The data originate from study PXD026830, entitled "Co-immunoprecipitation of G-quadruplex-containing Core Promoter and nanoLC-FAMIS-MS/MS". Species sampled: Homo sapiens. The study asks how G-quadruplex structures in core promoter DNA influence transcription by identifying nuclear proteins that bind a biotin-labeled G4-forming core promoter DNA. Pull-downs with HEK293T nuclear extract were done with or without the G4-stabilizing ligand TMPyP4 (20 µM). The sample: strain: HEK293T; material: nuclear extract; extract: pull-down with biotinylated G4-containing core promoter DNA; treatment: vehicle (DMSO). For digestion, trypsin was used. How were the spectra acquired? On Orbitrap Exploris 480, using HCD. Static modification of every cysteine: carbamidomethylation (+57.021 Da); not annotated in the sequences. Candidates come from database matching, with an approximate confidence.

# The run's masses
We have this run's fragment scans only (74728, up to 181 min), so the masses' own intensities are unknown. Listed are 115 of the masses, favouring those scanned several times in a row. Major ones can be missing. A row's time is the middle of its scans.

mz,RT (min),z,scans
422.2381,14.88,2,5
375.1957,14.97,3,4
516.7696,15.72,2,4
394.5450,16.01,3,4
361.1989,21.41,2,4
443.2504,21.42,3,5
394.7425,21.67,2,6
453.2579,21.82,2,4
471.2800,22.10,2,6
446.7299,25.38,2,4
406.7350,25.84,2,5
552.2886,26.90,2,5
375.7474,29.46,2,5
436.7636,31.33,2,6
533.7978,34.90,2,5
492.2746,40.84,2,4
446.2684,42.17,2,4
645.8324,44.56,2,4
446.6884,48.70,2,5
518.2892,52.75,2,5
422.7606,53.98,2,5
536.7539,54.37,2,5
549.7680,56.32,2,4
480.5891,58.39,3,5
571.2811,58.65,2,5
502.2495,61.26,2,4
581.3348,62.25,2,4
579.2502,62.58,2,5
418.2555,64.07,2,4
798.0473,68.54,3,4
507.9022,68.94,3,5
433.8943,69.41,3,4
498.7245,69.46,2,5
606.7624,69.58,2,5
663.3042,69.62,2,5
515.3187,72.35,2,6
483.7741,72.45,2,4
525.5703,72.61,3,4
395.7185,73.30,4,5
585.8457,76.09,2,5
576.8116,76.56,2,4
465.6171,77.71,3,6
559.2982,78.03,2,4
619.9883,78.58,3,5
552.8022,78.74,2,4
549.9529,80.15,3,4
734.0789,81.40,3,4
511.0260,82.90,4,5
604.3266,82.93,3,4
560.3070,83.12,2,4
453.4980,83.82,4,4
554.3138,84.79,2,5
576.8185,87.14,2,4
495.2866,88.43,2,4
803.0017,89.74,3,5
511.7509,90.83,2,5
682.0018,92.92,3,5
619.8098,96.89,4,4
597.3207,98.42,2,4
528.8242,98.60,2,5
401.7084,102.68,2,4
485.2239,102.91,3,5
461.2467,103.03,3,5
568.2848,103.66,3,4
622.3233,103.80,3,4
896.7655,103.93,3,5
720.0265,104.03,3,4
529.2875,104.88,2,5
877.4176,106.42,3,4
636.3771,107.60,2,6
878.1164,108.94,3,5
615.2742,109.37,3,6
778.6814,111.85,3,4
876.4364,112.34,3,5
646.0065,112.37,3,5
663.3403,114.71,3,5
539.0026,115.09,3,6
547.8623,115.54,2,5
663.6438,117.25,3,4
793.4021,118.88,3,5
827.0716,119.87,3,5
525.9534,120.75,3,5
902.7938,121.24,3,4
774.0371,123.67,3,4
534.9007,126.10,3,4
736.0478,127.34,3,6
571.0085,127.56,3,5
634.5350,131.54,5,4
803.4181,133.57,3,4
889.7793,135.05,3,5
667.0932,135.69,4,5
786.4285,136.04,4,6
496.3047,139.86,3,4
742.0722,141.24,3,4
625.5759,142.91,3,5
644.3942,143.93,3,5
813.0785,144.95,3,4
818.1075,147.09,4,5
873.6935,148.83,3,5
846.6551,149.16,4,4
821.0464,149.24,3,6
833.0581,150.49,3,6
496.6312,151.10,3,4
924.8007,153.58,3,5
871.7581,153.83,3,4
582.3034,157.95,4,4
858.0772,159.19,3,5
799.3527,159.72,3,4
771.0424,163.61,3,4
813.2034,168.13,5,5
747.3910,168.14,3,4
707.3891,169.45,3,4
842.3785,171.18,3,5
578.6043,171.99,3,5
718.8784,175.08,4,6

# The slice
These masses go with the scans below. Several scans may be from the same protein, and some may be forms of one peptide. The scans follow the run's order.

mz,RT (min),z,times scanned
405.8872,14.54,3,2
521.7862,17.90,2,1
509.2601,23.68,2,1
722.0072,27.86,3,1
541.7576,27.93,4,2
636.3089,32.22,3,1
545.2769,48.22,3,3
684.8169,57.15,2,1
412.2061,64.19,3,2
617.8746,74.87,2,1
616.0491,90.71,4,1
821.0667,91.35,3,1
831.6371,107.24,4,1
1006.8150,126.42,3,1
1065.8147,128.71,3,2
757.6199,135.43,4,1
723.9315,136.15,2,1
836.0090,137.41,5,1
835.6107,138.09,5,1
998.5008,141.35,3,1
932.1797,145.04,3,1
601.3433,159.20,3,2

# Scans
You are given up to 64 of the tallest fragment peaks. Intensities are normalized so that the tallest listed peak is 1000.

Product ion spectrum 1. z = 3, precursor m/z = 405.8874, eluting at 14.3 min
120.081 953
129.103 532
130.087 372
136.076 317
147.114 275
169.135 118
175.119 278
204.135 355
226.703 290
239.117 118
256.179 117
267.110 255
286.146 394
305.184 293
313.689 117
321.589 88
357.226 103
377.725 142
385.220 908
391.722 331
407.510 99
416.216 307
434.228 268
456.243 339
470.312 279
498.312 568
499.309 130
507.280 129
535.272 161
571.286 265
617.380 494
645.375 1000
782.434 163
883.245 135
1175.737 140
Peak annotations:
- imm. F, 120.081
- y1-H2O, 129.103
- y1-NH3, 130.087
- y1, 147.114
- y2, 204.135
- int(HE-CO), 239.117
- b2, 256.179
- int(HE), 267.110
- y5++, 286.146
- y3, 305.184
- a3, 357.226
- b3, 385.220
- b6++, 391.722
- y4-H2O, 416.216
- y4, 434.228
- b7++, 456.243
- a4, 470.312
- b4, 498.312
- b9++, 535.272
- y5, 571.286
- a5, 617.380
- b5, 645.375
- b6, 782.434
Candidate sequences: {"RVEIFHETGK": 0.99}
From: WD repeat-containing protein 76 (WDR76, Q9H967)

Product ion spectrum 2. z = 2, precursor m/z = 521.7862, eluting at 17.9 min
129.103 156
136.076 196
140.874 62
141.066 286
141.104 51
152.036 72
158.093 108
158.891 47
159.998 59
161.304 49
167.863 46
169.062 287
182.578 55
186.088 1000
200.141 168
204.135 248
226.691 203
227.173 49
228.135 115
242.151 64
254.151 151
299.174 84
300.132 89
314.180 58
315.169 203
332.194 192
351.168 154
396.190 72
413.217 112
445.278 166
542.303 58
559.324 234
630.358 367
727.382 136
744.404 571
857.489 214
Peak annotations:
- y1-H2O, 129.103
- a2, 158.093
- b2-NH3, 169.062
- b2, 186.088
- int(NI-CO), 200.141
- y2, 204.135
- int(NI), 228.135
- int(LQ), 242.151
- b3, 299.174
- int(NAN), 300.132
- y3-NH3, 315.169
- y3, 332.194
- b4-NH3, 396.190
- b4, 413.217
- y4, 445.278
- y5, 559.324
- y6, 630.358
- y7-NH3, 727.382
- y7, 744.404
- y8, 857.489
Candidate sequences: {"ANINANLQGK": 0.99}
From: RPA-related protein RADX (RADX, Q6NSI4)

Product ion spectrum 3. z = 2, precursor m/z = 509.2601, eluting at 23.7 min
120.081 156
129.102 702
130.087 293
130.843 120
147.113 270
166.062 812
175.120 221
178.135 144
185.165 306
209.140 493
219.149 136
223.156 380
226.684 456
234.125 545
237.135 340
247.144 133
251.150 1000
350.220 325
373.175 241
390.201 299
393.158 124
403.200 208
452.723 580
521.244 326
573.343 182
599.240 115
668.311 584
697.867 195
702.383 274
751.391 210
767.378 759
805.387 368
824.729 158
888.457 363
Peak annotations:
- imm. F, 120.081
- y1-H2O, 129.102
- y1-NH3, 130.087
- y1, 147.113
- int(HV-CO), 209.140
- int(VF-CO), 219.149
- a2, 223.156
- int(HV), 237.135
- int(VF), 247.144
- b2, 251.150
- b3, 350.220
- y3-NH3, 373.175
- y3, 390.201
- int(FMN), 393.158
- y7++, 452.723
- y4, 521.244
- y5, 668.311
- y6, 767.378
Candidate sequences: {"IHVFMNEK": 0.90}
From: WD repeat-containing protein 76 (WDR76, Q9H967)

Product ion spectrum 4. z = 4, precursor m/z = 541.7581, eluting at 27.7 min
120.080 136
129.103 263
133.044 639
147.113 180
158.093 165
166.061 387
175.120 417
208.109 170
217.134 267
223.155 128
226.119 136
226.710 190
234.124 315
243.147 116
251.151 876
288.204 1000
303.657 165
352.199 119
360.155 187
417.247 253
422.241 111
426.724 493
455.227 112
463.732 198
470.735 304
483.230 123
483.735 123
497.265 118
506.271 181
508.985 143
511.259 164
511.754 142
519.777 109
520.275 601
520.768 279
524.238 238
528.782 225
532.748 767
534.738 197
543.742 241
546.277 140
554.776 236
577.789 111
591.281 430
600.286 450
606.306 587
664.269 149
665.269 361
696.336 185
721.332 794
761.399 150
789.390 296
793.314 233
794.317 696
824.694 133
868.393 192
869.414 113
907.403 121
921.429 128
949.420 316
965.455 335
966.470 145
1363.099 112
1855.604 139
Peak annotations:
- imm. F, 120.080
- y1-H2O, 129.103
- imm. C(cam), 133.044
- y1, 147.113
- a2, 223.155
- b2, 251.151
- y5++, 303.657
- b3, 352.199
- int(PFD), 360.155
- b8++, 470.735
- y8++, 483.230
- y8++ M+1, 483.735
- b9-H2O++, 511.259
- b9-NH3++, 511.754
- b9++, 520.275
- b10-H2O++, 591.281
- b10++, 600.286
- y5, 606.306
- y6, 721.332
- y7, 868.393
- y8, 965.455
Candidate sequences: {"IHTGDRPYVCPFDGCNKK": 0.99}
From: Transcriptional repressor protein YY1 (YY1, P25490)

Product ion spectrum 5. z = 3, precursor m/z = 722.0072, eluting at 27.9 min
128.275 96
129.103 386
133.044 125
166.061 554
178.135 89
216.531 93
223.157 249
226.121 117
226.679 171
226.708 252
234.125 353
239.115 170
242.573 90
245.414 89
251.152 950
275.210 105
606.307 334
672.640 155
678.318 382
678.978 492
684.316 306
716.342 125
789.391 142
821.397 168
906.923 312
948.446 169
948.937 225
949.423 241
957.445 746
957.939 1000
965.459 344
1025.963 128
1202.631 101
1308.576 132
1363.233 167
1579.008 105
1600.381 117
The same neutral mass as scan 4, at another charge and at about the same time. Recurring here: scan 4's b2, y5 and y8.
Peak annotations:
- y1-H2O, 129.103
- imm. C(cam), 133.044
- a2, 223.157
- b2, 251.152
- y2, 275.210
- y5, 606.307
- y17+++, 684.316
- precursor-NH3+++, 716.342
- y15++, 906.923
- y16-H2O++, 948.446
- y16-NH3++, 948.937
- y16++, 957.445
- y16++ M+1, 957.939
- y8, 965.459
- y17++, 1025.963
Candidate sequences: {"IHTGDRPYVCPFDGCNKK": 0.90}
From: Transcriptional repressor protein YY1 (YY1, P25490)

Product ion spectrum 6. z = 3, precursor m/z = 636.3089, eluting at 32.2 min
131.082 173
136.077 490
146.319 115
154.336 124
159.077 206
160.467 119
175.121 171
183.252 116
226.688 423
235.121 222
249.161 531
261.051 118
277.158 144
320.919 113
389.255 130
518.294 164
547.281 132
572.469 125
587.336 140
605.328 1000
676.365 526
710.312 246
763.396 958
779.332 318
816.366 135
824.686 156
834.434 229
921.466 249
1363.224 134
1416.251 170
Peak annotations:
- int(SA-CO), 131.082
- imm. Y, 136.077
- int(SA), 159.077
- y1, 175.121
- int(PH), 235.121
- a2, 249.161
- b2, 277.158
- y3, 389.255
- y4, 518.294
- y5, 605.328
- y6, 676.365
- y7, 763.396
- y8, 834.434
- y9, 921.466
Candidate sequences: {"YIPHSSATESASASETLR": 0.99}
From: RPA-related protein RADX (RADX, Q6NSI4)

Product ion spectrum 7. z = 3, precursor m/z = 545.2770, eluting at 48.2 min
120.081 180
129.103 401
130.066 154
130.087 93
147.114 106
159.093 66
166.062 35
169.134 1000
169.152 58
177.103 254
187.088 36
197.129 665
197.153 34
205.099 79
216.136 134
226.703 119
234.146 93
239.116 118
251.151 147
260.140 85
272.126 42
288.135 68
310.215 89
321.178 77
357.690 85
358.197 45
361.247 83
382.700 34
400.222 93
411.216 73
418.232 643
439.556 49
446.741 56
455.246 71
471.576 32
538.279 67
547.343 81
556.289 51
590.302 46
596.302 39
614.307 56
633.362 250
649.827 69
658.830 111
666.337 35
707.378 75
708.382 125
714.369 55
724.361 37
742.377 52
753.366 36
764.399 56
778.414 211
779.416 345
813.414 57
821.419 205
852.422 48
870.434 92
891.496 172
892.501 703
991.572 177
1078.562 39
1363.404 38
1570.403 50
Peak annotations:
- imm. F, 120.081
- y1-H2O, 129.103
- y1-NH3, 130.087
- y1, 147.114
- imm. W, 159.093
- a2, 177.103
- b2-H2O, 187.088
- b2, 205.099
- y2-H2O, 216.136
- y2, 234.146
- int(PSS), 272.126
- y3, 321.178
- y7++, 382.700
- y4-H2O, 400.222
- y8++, 411.216
- y4, 418.232
- y12+++, 439.556
- y9++, 446.741
- b4, 455.246
- b5-H2O, 538.279
- b5, 556.289
- y11++, 590.302
- y6, 633.362
- y12-H2O++, 649.827
- y12++, 658.830
- b6-H2O, 724.361
- b6, 742.377
- y7, 764.399
- b7, 813.414
- y8, 821.419
- b8-H2O, 852.422
- b8, 870.434
- y10, 1078.562
Candidate sequences: {"GFLHTWAGMSKPSSK": 0.99}
From: WD repeat-containing protein 76 (WDR76, Q9H967)

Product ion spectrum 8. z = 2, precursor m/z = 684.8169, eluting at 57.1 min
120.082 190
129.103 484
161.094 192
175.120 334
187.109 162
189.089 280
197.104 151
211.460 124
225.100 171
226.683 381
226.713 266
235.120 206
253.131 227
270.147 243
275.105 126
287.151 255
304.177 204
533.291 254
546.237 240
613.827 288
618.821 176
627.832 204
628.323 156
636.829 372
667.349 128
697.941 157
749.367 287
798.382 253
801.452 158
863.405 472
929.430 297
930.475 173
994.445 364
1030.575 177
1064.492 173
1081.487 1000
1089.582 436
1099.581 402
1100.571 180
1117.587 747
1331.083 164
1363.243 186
Peak annotations:
- a2, 161.094
- y1, 175.120
- b2, 189.089
- b3-H2O, 270.147
- y4, 533.291
- y6, 749.367
- y7, 863.405
- y8, 994.445
- y9, 1081.487
Candidate sequences: {"TSVSMNTDNLMR": 0.99}
From: DNA-directed RNA polymerase I subunit RPA2 (POLR1B, Q9H9Y6)

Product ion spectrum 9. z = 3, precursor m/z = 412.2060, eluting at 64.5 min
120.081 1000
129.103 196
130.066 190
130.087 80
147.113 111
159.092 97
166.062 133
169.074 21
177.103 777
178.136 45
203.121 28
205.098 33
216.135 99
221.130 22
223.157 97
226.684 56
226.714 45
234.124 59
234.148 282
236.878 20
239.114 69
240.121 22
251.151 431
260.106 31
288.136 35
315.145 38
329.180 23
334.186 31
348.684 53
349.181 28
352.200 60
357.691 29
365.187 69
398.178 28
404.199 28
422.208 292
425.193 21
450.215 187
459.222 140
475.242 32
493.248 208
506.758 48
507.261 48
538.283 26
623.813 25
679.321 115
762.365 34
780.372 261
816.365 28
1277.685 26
Against scan 7, the neutral mass is about 399.21 Da lighter. Recurring here: scan 7's b2, y1 and y2. Moved by the same mass, divided by the ion's charge: scan 7's y7 to 365.187 (y3 here), y8 to 422.208 (y4 here), y12++ to 459.222 (y8++ here).
Peak annotations:
- imm. F, 120.081
- y1-H2O, 129.103
- y1-NH3, 130.087
- y1, 147.113
- imm. W, 159.092
- a2, 177.103
- b2, 205.098
- y2-H2O, 216.135
- int(LH-CO), 223.157
- y2, 234.148
- int(HT), 239.114
- int(HT) M+1, 240.121
- int(LH), 251.151
- int(AGM), 260.106
- int(TW), 288.136
- int(WAG), 315.145
- int(LHT-H2O), 334.186
- int(LHT), 352.200
- y3, 365.187
- y4-H2O, 404.199
- y4, 422.208
- int(HTW), 425.193
- y8-H2O++, 450.215
- y8++, 459.222
- y5-H2O, 475.242
- y5, 493.248
- y9-H2O++, 506.758
- y9-H2O++ M+1, 507.261
- b5-H2O, 538.283
- y6, 679.321
- y7-H2O, 762.365
- y7, 780.372
Candidate sequences: {"GFLHTWAGMSK": 0.99}
From: WD repeat-containing protein 76 (WDR76, Q9H967)

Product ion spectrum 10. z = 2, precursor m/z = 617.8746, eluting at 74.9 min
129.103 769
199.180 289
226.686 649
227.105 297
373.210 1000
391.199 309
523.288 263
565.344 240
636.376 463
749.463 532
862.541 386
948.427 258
Peak annotations:
- y1-H2O, 129.103
- int(PE), 227.105
- y3, 373.210
- b5, 523.288
- b6, 636.376
- b7, 749.463
- b8, 862.541
Candidate sequences: {"PPTNIIIIPEK": 0.80}
From: RPA-related protein RADX (RADX, Q6NSI4), if the peptide is right

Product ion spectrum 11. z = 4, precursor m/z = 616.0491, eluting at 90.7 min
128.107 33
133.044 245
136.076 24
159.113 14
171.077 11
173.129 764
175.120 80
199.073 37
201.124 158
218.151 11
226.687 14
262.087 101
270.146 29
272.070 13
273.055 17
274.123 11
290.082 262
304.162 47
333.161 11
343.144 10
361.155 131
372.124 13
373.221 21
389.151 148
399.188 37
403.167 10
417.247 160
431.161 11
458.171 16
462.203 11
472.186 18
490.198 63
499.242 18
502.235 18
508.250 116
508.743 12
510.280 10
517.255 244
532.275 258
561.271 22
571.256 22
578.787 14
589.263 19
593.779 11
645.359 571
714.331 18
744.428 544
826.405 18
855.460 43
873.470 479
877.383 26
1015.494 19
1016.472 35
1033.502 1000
Peak annotations:
- imm. C(cam), 133.044
- imm. Y, 136.076
- y1, 175.120
- y3, 373.221
- y4, 510.280
- y10++, 593.779
- y7, 826.405
- b8, 877.383
Candidate sequences: {"VHSFGGEYLVSVCSINAMHPTR": 0.90}
From: WD repeat-containing protein 76 (WDR76, Q9H967)

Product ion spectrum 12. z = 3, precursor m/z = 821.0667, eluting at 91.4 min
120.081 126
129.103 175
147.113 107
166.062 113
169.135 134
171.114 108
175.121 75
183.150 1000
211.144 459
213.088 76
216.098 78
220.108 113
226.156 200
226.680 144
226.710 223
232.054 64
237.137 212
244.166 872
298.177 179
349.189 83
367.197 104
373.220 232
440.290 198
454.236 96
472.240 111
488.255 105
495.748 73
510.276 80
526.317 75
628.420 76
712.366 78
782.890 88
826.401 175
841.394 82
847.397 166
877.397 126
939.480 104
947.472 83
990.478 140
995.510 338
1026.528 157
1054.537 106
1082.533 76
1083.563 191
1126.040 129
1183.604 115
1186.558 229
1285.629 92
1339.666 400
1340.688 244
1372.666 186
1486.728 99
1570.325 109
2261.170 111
The same neutral mass as scan 11, at another charge. Recurring here: that scan's b8, y1, y3, y4 and y7.
Peak annotations:
- imm. F, 120.081
- y1, 175.121
- b2, 237.137
- y3, 373.220
- b9++, 495.748
- y4, 510.276
- y6, 712.366
- y7, 826.401
- b8, 877.397
- y8, 939.480
- b9, 990.478
- y9, 1026.528
- y10, 1186.558
- y11, 1285.629
- y12, 1372.666
Candidate sequences: {"VHSFGGEYLVSVCSINAMHPTR": 0.99}
From: WD repeat-containing protein 76 (WDR76, Q9H967)

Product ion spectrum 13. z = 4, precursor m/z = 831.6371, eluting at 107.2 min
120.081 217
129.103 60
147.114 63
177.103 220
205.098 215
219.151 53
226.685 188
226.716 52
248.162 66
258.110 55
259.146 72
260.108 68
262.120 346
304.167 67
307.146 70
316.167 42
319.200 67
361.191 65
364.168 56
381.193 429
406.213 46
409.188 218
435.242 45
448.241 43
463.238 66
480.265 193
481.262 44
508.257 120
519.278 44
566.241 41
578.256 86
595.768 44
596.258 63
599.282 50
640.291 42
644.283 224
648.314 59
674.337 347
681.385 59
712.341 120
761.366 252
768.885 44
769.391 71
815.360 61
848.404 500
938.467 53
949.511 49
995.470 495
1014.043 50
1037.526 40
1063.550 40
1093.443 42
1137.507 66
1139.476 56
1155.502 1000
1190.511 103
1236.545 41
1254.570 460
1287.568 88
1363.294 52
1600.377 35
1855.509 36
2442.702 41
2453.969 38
Peak annotations:
- y1-H2O, 129.103
- y1, 147.114
- y5, 599.282
- y11++, 644.283
- b11++, 648.314
- b12++, 712.341
- b13++, 768.885
- b13++ M+1, 769.391
- y7, 815.360
- b8, 938.467
- b9, 1037.526
- y9, 1093.443
- y10, 1190.511
- y11, 1287.568
Candidate sequences: {"KDIDHETVVEEQIIGENSPPDYSEYMTGK": 0.90}
From: Transcriptional repressor protein YY1 (YY1, P25490)
Probable second peptide in the scan: GFGFVCFSSPEEATK, 2+, precursor 831.88. Ions: b2 205.098, y2 248.162, b3 262.120, y3 319.200, b4 409.188, y4 448.241, b5 508.257, y6 674.337, y7 761.366, y8 848.404, y9 995.470, y10 1155.502, y11 1254.570

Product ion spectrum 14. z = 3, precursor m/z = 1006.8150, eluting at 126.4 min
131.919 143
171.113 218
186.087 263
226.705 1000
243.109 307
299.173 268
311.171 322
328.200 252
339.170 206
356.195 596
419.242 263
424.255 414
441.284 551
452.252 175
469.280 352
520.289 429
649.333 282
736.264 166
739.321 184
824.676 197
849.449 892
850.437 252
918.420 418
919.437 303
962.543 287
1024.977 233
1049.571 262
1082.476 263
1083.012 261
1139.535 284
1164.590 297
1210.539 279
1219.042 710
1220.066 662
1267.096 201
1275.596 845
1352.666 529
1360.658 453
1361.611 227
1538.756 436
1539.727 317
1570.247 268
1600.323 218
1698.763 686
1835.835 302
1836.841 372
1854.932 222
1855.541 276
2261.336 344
Peak annotations:
- b2, 171.113
- int(GQ), 186.087
- int(GQG), 243.109
- b3, 299.173
- a4, 328.200
- b4-NH3, 339.170
- b4, 356.195
- y3, 419.242
- a5, 441.284
- b5-NH3, 452.252
- b5, 469.280
- y4, 520.289
- y5, 649.333
- y7, 849.449
- y16++, 918.420
- b17-NH3++, 919.437
- y8, 962.543
- y18++, 1024.977
- y9, 1049.571
- y19++, 1082.476
- y10, 1164.590
- y21-NH3++, 1210.539
- y21++, 1219.042
- y22-NH3++, 1267.096
- y22++, 1275.596
- y12, 1352.666
- y24++, 1360.658
- y14, 1538.756
- y15, 1698.763
- y16, 1835.835
- b17-H2O, 1836.841
Candidate sequences: {"IGQGILCIDNVHCGETSDSISLETPFR": 0.99}
From: RPA-related protein RADX (RADX, Q6NSI4)

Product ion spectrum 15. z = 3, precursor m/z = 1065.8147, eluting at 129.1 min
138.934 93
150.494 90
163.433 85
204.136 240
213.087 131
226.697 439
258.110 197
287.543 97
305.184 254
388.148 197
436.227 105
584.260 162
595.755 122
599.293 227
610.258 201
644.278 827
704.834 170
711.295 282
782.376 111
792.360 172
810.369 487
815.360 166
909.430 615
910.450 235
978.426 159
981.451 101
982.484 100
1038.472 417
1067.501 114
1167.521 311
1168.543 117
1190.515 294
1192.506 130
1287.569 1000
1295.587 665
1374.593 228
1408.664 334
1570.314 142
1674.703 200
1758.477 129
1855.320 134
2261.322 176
Compared with scan 13, the neutral mass is about 128.10 Da lighter. Recurring here: scan 13's y5, y7, y10, y11 and y11++. Moved by the same mass, divided by the ion's charge: that scan's b8 to 810.369 (b7 here), b9 to 909.430 (b8 here), b11++ to 584.260 (b10++ here), b13++ to 704.834 (b12++ here).
Peak annotations:
- y2, 204.136
- int(PD), 213.087
- int(EQ), 258.110
- y3, 305.184
- int(GENS), 388.148
- y4, 436.227
- b10++, 584.260
- y10++, 595.755
- y5, 599.293
- b5, 610.258
- y11++, 644.278
- b12++, 704.834
- b6, 711.295
- a7, 782.376
- b7-H2O, 792.360
- b7, 810.369
- y7, 815.360
- b8, 909.430
- y8, 978.426
- b9, 1038.472
- b10, 1167.521
- y10, 1190.515
- y11, 1287.569
- b11, 1295.587
- y12, 1374.593
- b12, 1408.664
- y15, 1674.703
Candidate sequences: {"DIDHETVVEEQIIGENSPPDYSEYMTGK": 0.99}
From: Transcriptional repressor protein YY1 (YY1, P25490)

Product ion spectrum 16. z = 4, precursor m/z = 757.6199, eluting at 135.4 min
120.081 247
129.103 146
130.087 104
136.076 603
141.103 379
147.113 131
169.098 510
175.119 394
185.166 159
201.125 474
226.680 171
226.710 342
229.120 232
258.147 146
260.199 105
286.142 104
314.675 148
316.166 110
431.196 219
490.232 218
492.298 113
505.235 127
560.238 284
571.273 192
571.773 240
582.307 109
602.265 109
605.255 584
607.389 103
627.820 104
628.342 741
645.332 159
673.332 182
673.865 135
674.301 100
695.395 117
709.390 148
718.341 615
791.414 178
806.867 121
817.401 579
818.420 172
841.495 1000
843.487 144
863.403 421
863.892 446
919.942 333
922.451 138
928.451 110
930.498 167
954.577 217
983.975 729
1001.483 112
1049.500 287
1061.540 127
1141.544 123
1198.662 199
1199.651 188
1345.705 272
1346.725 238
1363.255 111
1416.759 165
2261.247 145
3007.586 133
Peak annotations:
- imm. F, 120.081
- y1, 175.119
- y4, 490.232
- b4, 492.298
- y5, 605.255
- y6, 718.341
- y7, 817.401
- b15++, 863.403
- b16++, 919.942
- y16-H2O++, 928.451
- y8, 930.498
- b17++, 983.975
- b18++, 1049.500
- y9, 1061.540
Candidate sequences: {"LLQHMDETVSFHATDLQMLVLDEADR": 0.90}
From: Probable ATP-dependent RNA helicase DDX10 (DDX10, Q13206)

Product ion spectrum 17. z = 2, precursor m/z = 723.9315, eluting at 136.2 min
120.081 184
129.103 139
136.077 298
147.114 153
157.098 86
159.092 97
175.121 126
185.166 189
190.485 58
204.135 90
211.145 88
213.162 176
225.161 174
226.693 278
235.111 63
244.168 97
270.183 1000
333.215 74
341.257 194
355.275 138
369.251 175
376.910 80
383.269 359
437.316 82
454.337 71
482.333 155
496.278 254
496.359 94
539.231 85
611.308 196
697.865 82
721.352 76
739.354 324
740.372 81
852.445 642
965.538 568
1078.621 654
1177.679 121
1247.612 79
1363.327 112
Peak annotations:
- a2, 129.103
- imm. Y, 136.077
- y1, 147.114
- b2, 157.098
- int(LV-CO), 185.166
- int(LV), 213.162
- b3, 270.183
- y3, 333.215
- a4, 341.257
- b4, 369.251
- int(GLVL), 383.269
- a5, 454.337
- b5, 482.333
- y4, 496.278
- y5, 611.308
- y6-H2O, 721.352
- y7, 852.445
- y8, 965.538
- y9, 1078.621
- y10, 1177.679
Candidate sequences: {"VGLVLLLQDYSVK": 0.99}
From: RPA-related protein RADX (RADX, Q6NSI4)

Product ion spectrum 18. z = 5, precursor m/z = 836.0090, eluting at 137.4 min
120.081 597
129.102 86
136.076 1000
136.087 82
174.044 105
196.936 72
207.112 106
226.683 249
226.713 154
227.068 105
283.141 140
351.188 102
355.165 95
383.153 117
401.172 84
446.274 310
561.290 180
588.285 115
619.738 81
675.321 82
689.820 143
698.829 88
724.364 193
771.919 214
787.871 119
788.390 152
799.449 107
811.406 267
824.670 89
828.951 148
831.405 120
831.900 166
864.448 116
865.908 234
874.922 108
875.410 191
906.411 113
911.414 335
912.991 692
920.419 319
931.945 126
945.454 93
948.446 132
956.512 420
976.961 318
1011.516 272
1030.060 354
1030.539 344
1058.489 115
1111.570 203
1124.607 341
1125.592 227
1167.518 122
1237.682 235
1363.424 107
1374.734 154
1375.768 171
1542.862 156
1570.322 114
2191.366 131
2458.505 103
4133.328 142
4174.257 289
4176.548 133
Peak annotations:
- imm. F, 120.081
- imm. Y, 136.076
- b2-H2O, 227.068
- int(PAN), 283.141
- b4-H2O, 383.153
- b4, 401.172
- y4, 446.274
- y5, 561.290
- b12-H2O++, 689.820
- b12++, 698.829
- y6, 724.364
- y14++, 771.919
- b14-H2O++, 787.871
- y7, 811.406
- y15++, 828.951
- b15-H2O++, 831.405
- b15-NH3++, 831.900
- y16++, 864.448
- b16-H2O++, 911.414
- y17++, 912.991
- b16++, 920.419
- y18++, 956.512
- b17++, 976.961
- y9, 1011.516
- b18++, 1058.489
- y20++, 1111.570
- y10, 1124.607
- y11, 1237.682
- y12, 1374.734
- y14, 1542.862
Candidate sequences: {"EDGVYVFHPHSQPVSCLYFSPANPAHILSLSYDGTLR selected as M+2": 0.99}
From: WD repeat-containing protein 76 (WDR76, Q9H967)

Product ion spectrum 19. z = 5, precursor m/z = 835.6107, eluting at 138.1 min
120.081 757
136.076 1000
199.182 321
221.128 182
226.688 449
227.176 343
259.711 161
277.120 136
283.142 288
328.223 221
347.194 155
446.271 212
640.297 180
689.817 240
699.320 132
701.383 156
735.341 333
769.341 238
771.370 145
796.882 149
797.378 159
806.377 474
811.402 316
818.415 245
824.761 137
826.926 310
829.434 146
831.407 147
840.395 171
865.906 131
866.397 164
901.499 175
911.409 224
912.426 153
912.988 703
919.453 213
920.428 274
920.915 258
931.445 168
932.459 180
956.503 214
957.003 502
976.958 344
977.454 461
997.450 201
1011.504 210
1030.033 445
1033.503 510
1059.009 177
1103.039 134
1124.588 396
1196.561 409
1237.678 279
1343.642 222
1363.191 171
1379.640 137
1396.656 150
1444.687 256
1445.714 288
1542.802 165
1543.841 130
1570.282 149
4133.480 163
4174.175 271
Peak annotations:
- imm. F, 120.081
- imm. Y, 136.076
- int(PAN), 283.142
- y4, 446.271
- b12-H2O++, 689.817
- b14++, 796.882
- b14++ M+1, 797.378
- y7, 811.402
- b15++, 840.395
- b16-H2O++, 911.409
- y17++, 912.988
- b16++, 920.428
- y18++, 956.503
- b17++, 976.958
- b17++ M+1, 977.454
- y9, 1011.504
- y19++, 1030.033
- y20-NH3++, 1103.039
- y10, 1124.588
- y11, 1237.678
- b12, 1396.656
- y14, 1542.802
Candidate sequences: {"EDGVYVFHPHSQPVSCLYFSPANPAHILSLSYDGTLR": 0.90}
From: WD repeat-containing protein 76 (WDR76, Q9H967)
Probable second peptide in the scan: LLTFYNLADCIAEK, 2+, precursor 835.93. Ions: b2 227.176, b3 328.223, y3 347.194, y6 735.341, y7 806.377, y8 919.453, y9 1033.503, y10 1196.561, y12 1444.687

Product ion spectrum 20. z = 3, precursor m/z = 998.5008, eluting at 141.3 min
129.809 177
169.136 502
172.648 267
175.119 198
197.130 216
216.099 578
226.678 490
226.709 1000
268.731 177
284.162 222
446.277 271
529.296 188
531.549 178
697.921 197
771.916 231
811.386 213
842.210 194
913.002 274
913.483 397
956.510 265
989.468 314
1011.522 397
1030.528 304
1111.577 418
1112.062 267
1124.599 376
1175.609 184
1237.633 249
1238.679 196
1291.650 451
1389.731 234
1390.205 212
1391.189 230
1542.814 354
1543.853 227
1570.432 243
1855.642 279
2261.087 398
Relative to scan 19, the neutral mass is about 1180.54 Da lighter. Recurring here: that scan's y4, y7, y9, y10, y14 and y18++.
Peak annotations:
- y1, 175.119
- b2, 216.099
- int(PVS), 284.162
- y4, 446.277
- y14++, 771.916
- y7, 811.386
- y18++, 956.510
- y9, 1011.522
- y20++, 1111.577
- y10, 1124.599
- y23++, 1291.650
- y14, 1542.814
Candidate sequences: {"SQPVSCLYFSPANPAHILSLSYDGTLR": 0.90}
From: WD repeat-containing protein 76 (WDR76, Q9H967)

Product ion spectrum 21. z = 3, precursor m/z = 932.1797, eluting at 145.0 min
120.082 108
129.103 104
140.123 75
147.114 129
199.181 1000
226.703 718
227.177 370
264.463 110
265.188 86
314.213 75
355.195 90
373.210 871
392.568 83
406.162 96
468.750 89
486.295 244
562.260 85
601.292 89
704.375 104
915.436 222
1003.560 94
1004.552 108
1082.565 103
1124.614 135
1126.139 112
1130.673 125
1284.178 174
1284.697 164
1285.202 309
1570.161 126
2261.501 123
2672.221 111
Peak annotations:
- y1-H2O, 129.103
- y1, 147.114
- a2, 199.181
- b2, 227.177
- b3, 314.213
- y3-H2O, 355.195
- y3, 373.210
- y4, 486.295
- y17++, 1003.560
- y19++, 1124.614
- y22++, 1284.178
Candidate sequences: {"LISTMEICLNLRDPPTNIIIIPEK selected as M+1": 0.90}
From: RPA-related protein RADX (RADX, Q6NSI4)

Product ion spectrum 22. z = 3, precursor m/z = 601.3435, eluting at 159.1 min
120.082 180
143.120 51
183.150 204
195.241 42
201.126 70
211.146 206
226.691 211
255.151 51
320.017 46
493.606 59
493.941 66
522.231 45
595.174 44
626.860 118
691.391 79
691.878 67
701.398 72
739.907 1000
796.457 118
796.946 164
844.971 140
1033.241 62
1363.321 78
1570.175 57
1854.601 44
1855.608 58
Peak annotations:
- a2, 183.150
- b2, 211.146
- y14+++, 493.606
- y14+++ M+1, 493.941
- y14++, 739.907
- y15++, 796.457
- y16++, 844.971
Candidate sequences: {"LPIPEYALSLGLAVAPR, carrying a sodium ion in place of a proton (+21.982 Da) at an undetermined site": 0.40}
From: Probable ATP-dependent RNA helicase DDX10 (DDX10, Q13206), if the peptide is right

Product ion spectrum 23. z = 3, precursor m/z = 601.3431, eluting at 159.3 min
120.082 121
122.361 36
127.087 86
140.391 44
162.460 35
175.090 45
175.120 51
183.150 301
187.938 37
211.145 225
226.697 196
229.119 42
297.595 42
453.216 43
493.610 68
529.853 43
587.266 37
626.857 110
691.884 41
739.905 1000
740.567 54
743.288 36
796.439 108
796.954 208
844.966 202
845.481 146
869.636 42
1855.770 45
Peak annotations:
- y1, 175.120
- a2, 183.150
- b2, 211.145
- y14++, 739.905
- y15++, 796.439
- y16++, 844.966
Candidate sequences: {"LPIPEYALSLGLAVAPR + a sodium ion in place of a proton (+21.982 Da) (site open)": 0.40}
From: Probable ATP-dependent RNA helicase DDX10 (DDX10, Q13206), if the peptide is right

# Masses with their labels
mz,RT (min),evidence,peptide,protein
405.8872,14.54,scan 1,RVEIFHETGK,WDR76
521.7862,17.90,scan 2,ANINANLQGK,RADX
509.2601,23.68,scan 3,IHVFMNEK,WDR76
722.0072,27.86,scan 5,IHTGDRPYVCPFDGCNKK,YY1
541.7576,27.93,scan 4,IHTGDRPYVCPFDGCNKK,YY1
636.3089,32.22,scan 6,YIPHSSATESASASETLR,RADX
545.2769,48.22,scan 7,GFLHTWAGMSKPSSK,WDR76
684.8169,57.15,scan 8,TSVSMNTDNLMR,POLR1B
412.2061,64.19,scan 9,GFLHTWAGMSK,WDR76
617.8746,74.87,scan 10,PPTNIIIIPEK (uncertain),"RADX, if the peptide is right"
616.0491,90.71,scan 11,VHSFGGEYLVSVCSINAMHPTR,WDR76
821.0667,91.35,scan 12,VHSFGGEYLVSVCSINAMHPTR,WDR76
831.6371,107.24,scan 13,KDIDHETVVEEQIIGENSPPDYSEYMTGK,YY1
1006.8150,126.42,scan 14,IGQGILCIDNVHCGETSDSISLETPFR,RADX
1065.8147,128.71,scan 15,DIDHETVVEEQIIGENSPPDYSEYMTGK,YY1
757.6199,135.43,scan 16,LLQHMDETVSFHATDLQMLVLDEADR,DDX10
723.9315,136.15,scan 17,VGLVLLLQDYSVK,RADX
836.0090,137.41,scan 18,EDGVYVFHPHSQPVSCLYFSPANPAHILSLSYDGTLR selected as M+2,WDR76
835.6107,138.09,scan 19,EDGVYVFHPHSQPVSCLYFSPANPAHILSLSYDGTLR,WDR76
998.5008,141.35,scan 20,SQPVSCLYFSPANPAHILSLSYDGTLR,WDR76
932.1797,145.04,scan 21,LISTMEICLNLRDPPTNIIIIPEK selected as M+1,RADX
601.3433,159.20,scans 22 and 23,LPIPEYALSLGLAVAPR with a sodium ion in place of a proton (+21.982 Da) (unlocalised) (only a guess),"DDX10, if the peptide is right"

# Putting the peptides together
- Scans 1, 3, 7, 9, 11, 12, 18, 19 and 20: 7 peptides of WD repeat-containing protein 76 (WDR76, Q9H967). These scans cover residues 268-282, 350-386, 573-582, 584-605 and 617-624 of its 626 residues.
- Scans 2, 6, 14, 17 and 21: 5 peptides of RPA-related protein RADX (RADX, Q6NSI4). These scans cover residues 143-169, 292-304, 322-345, 561-578 and 662-671 of its 855 residues. Scan 10 may belong here too.
- Scans 4, 5, 13 and 15: 3 peptides of Transcriptional repressor protein YY1 (YY1, P25490). These scans cover residues 230-258 and 376-393 of its 414 residues.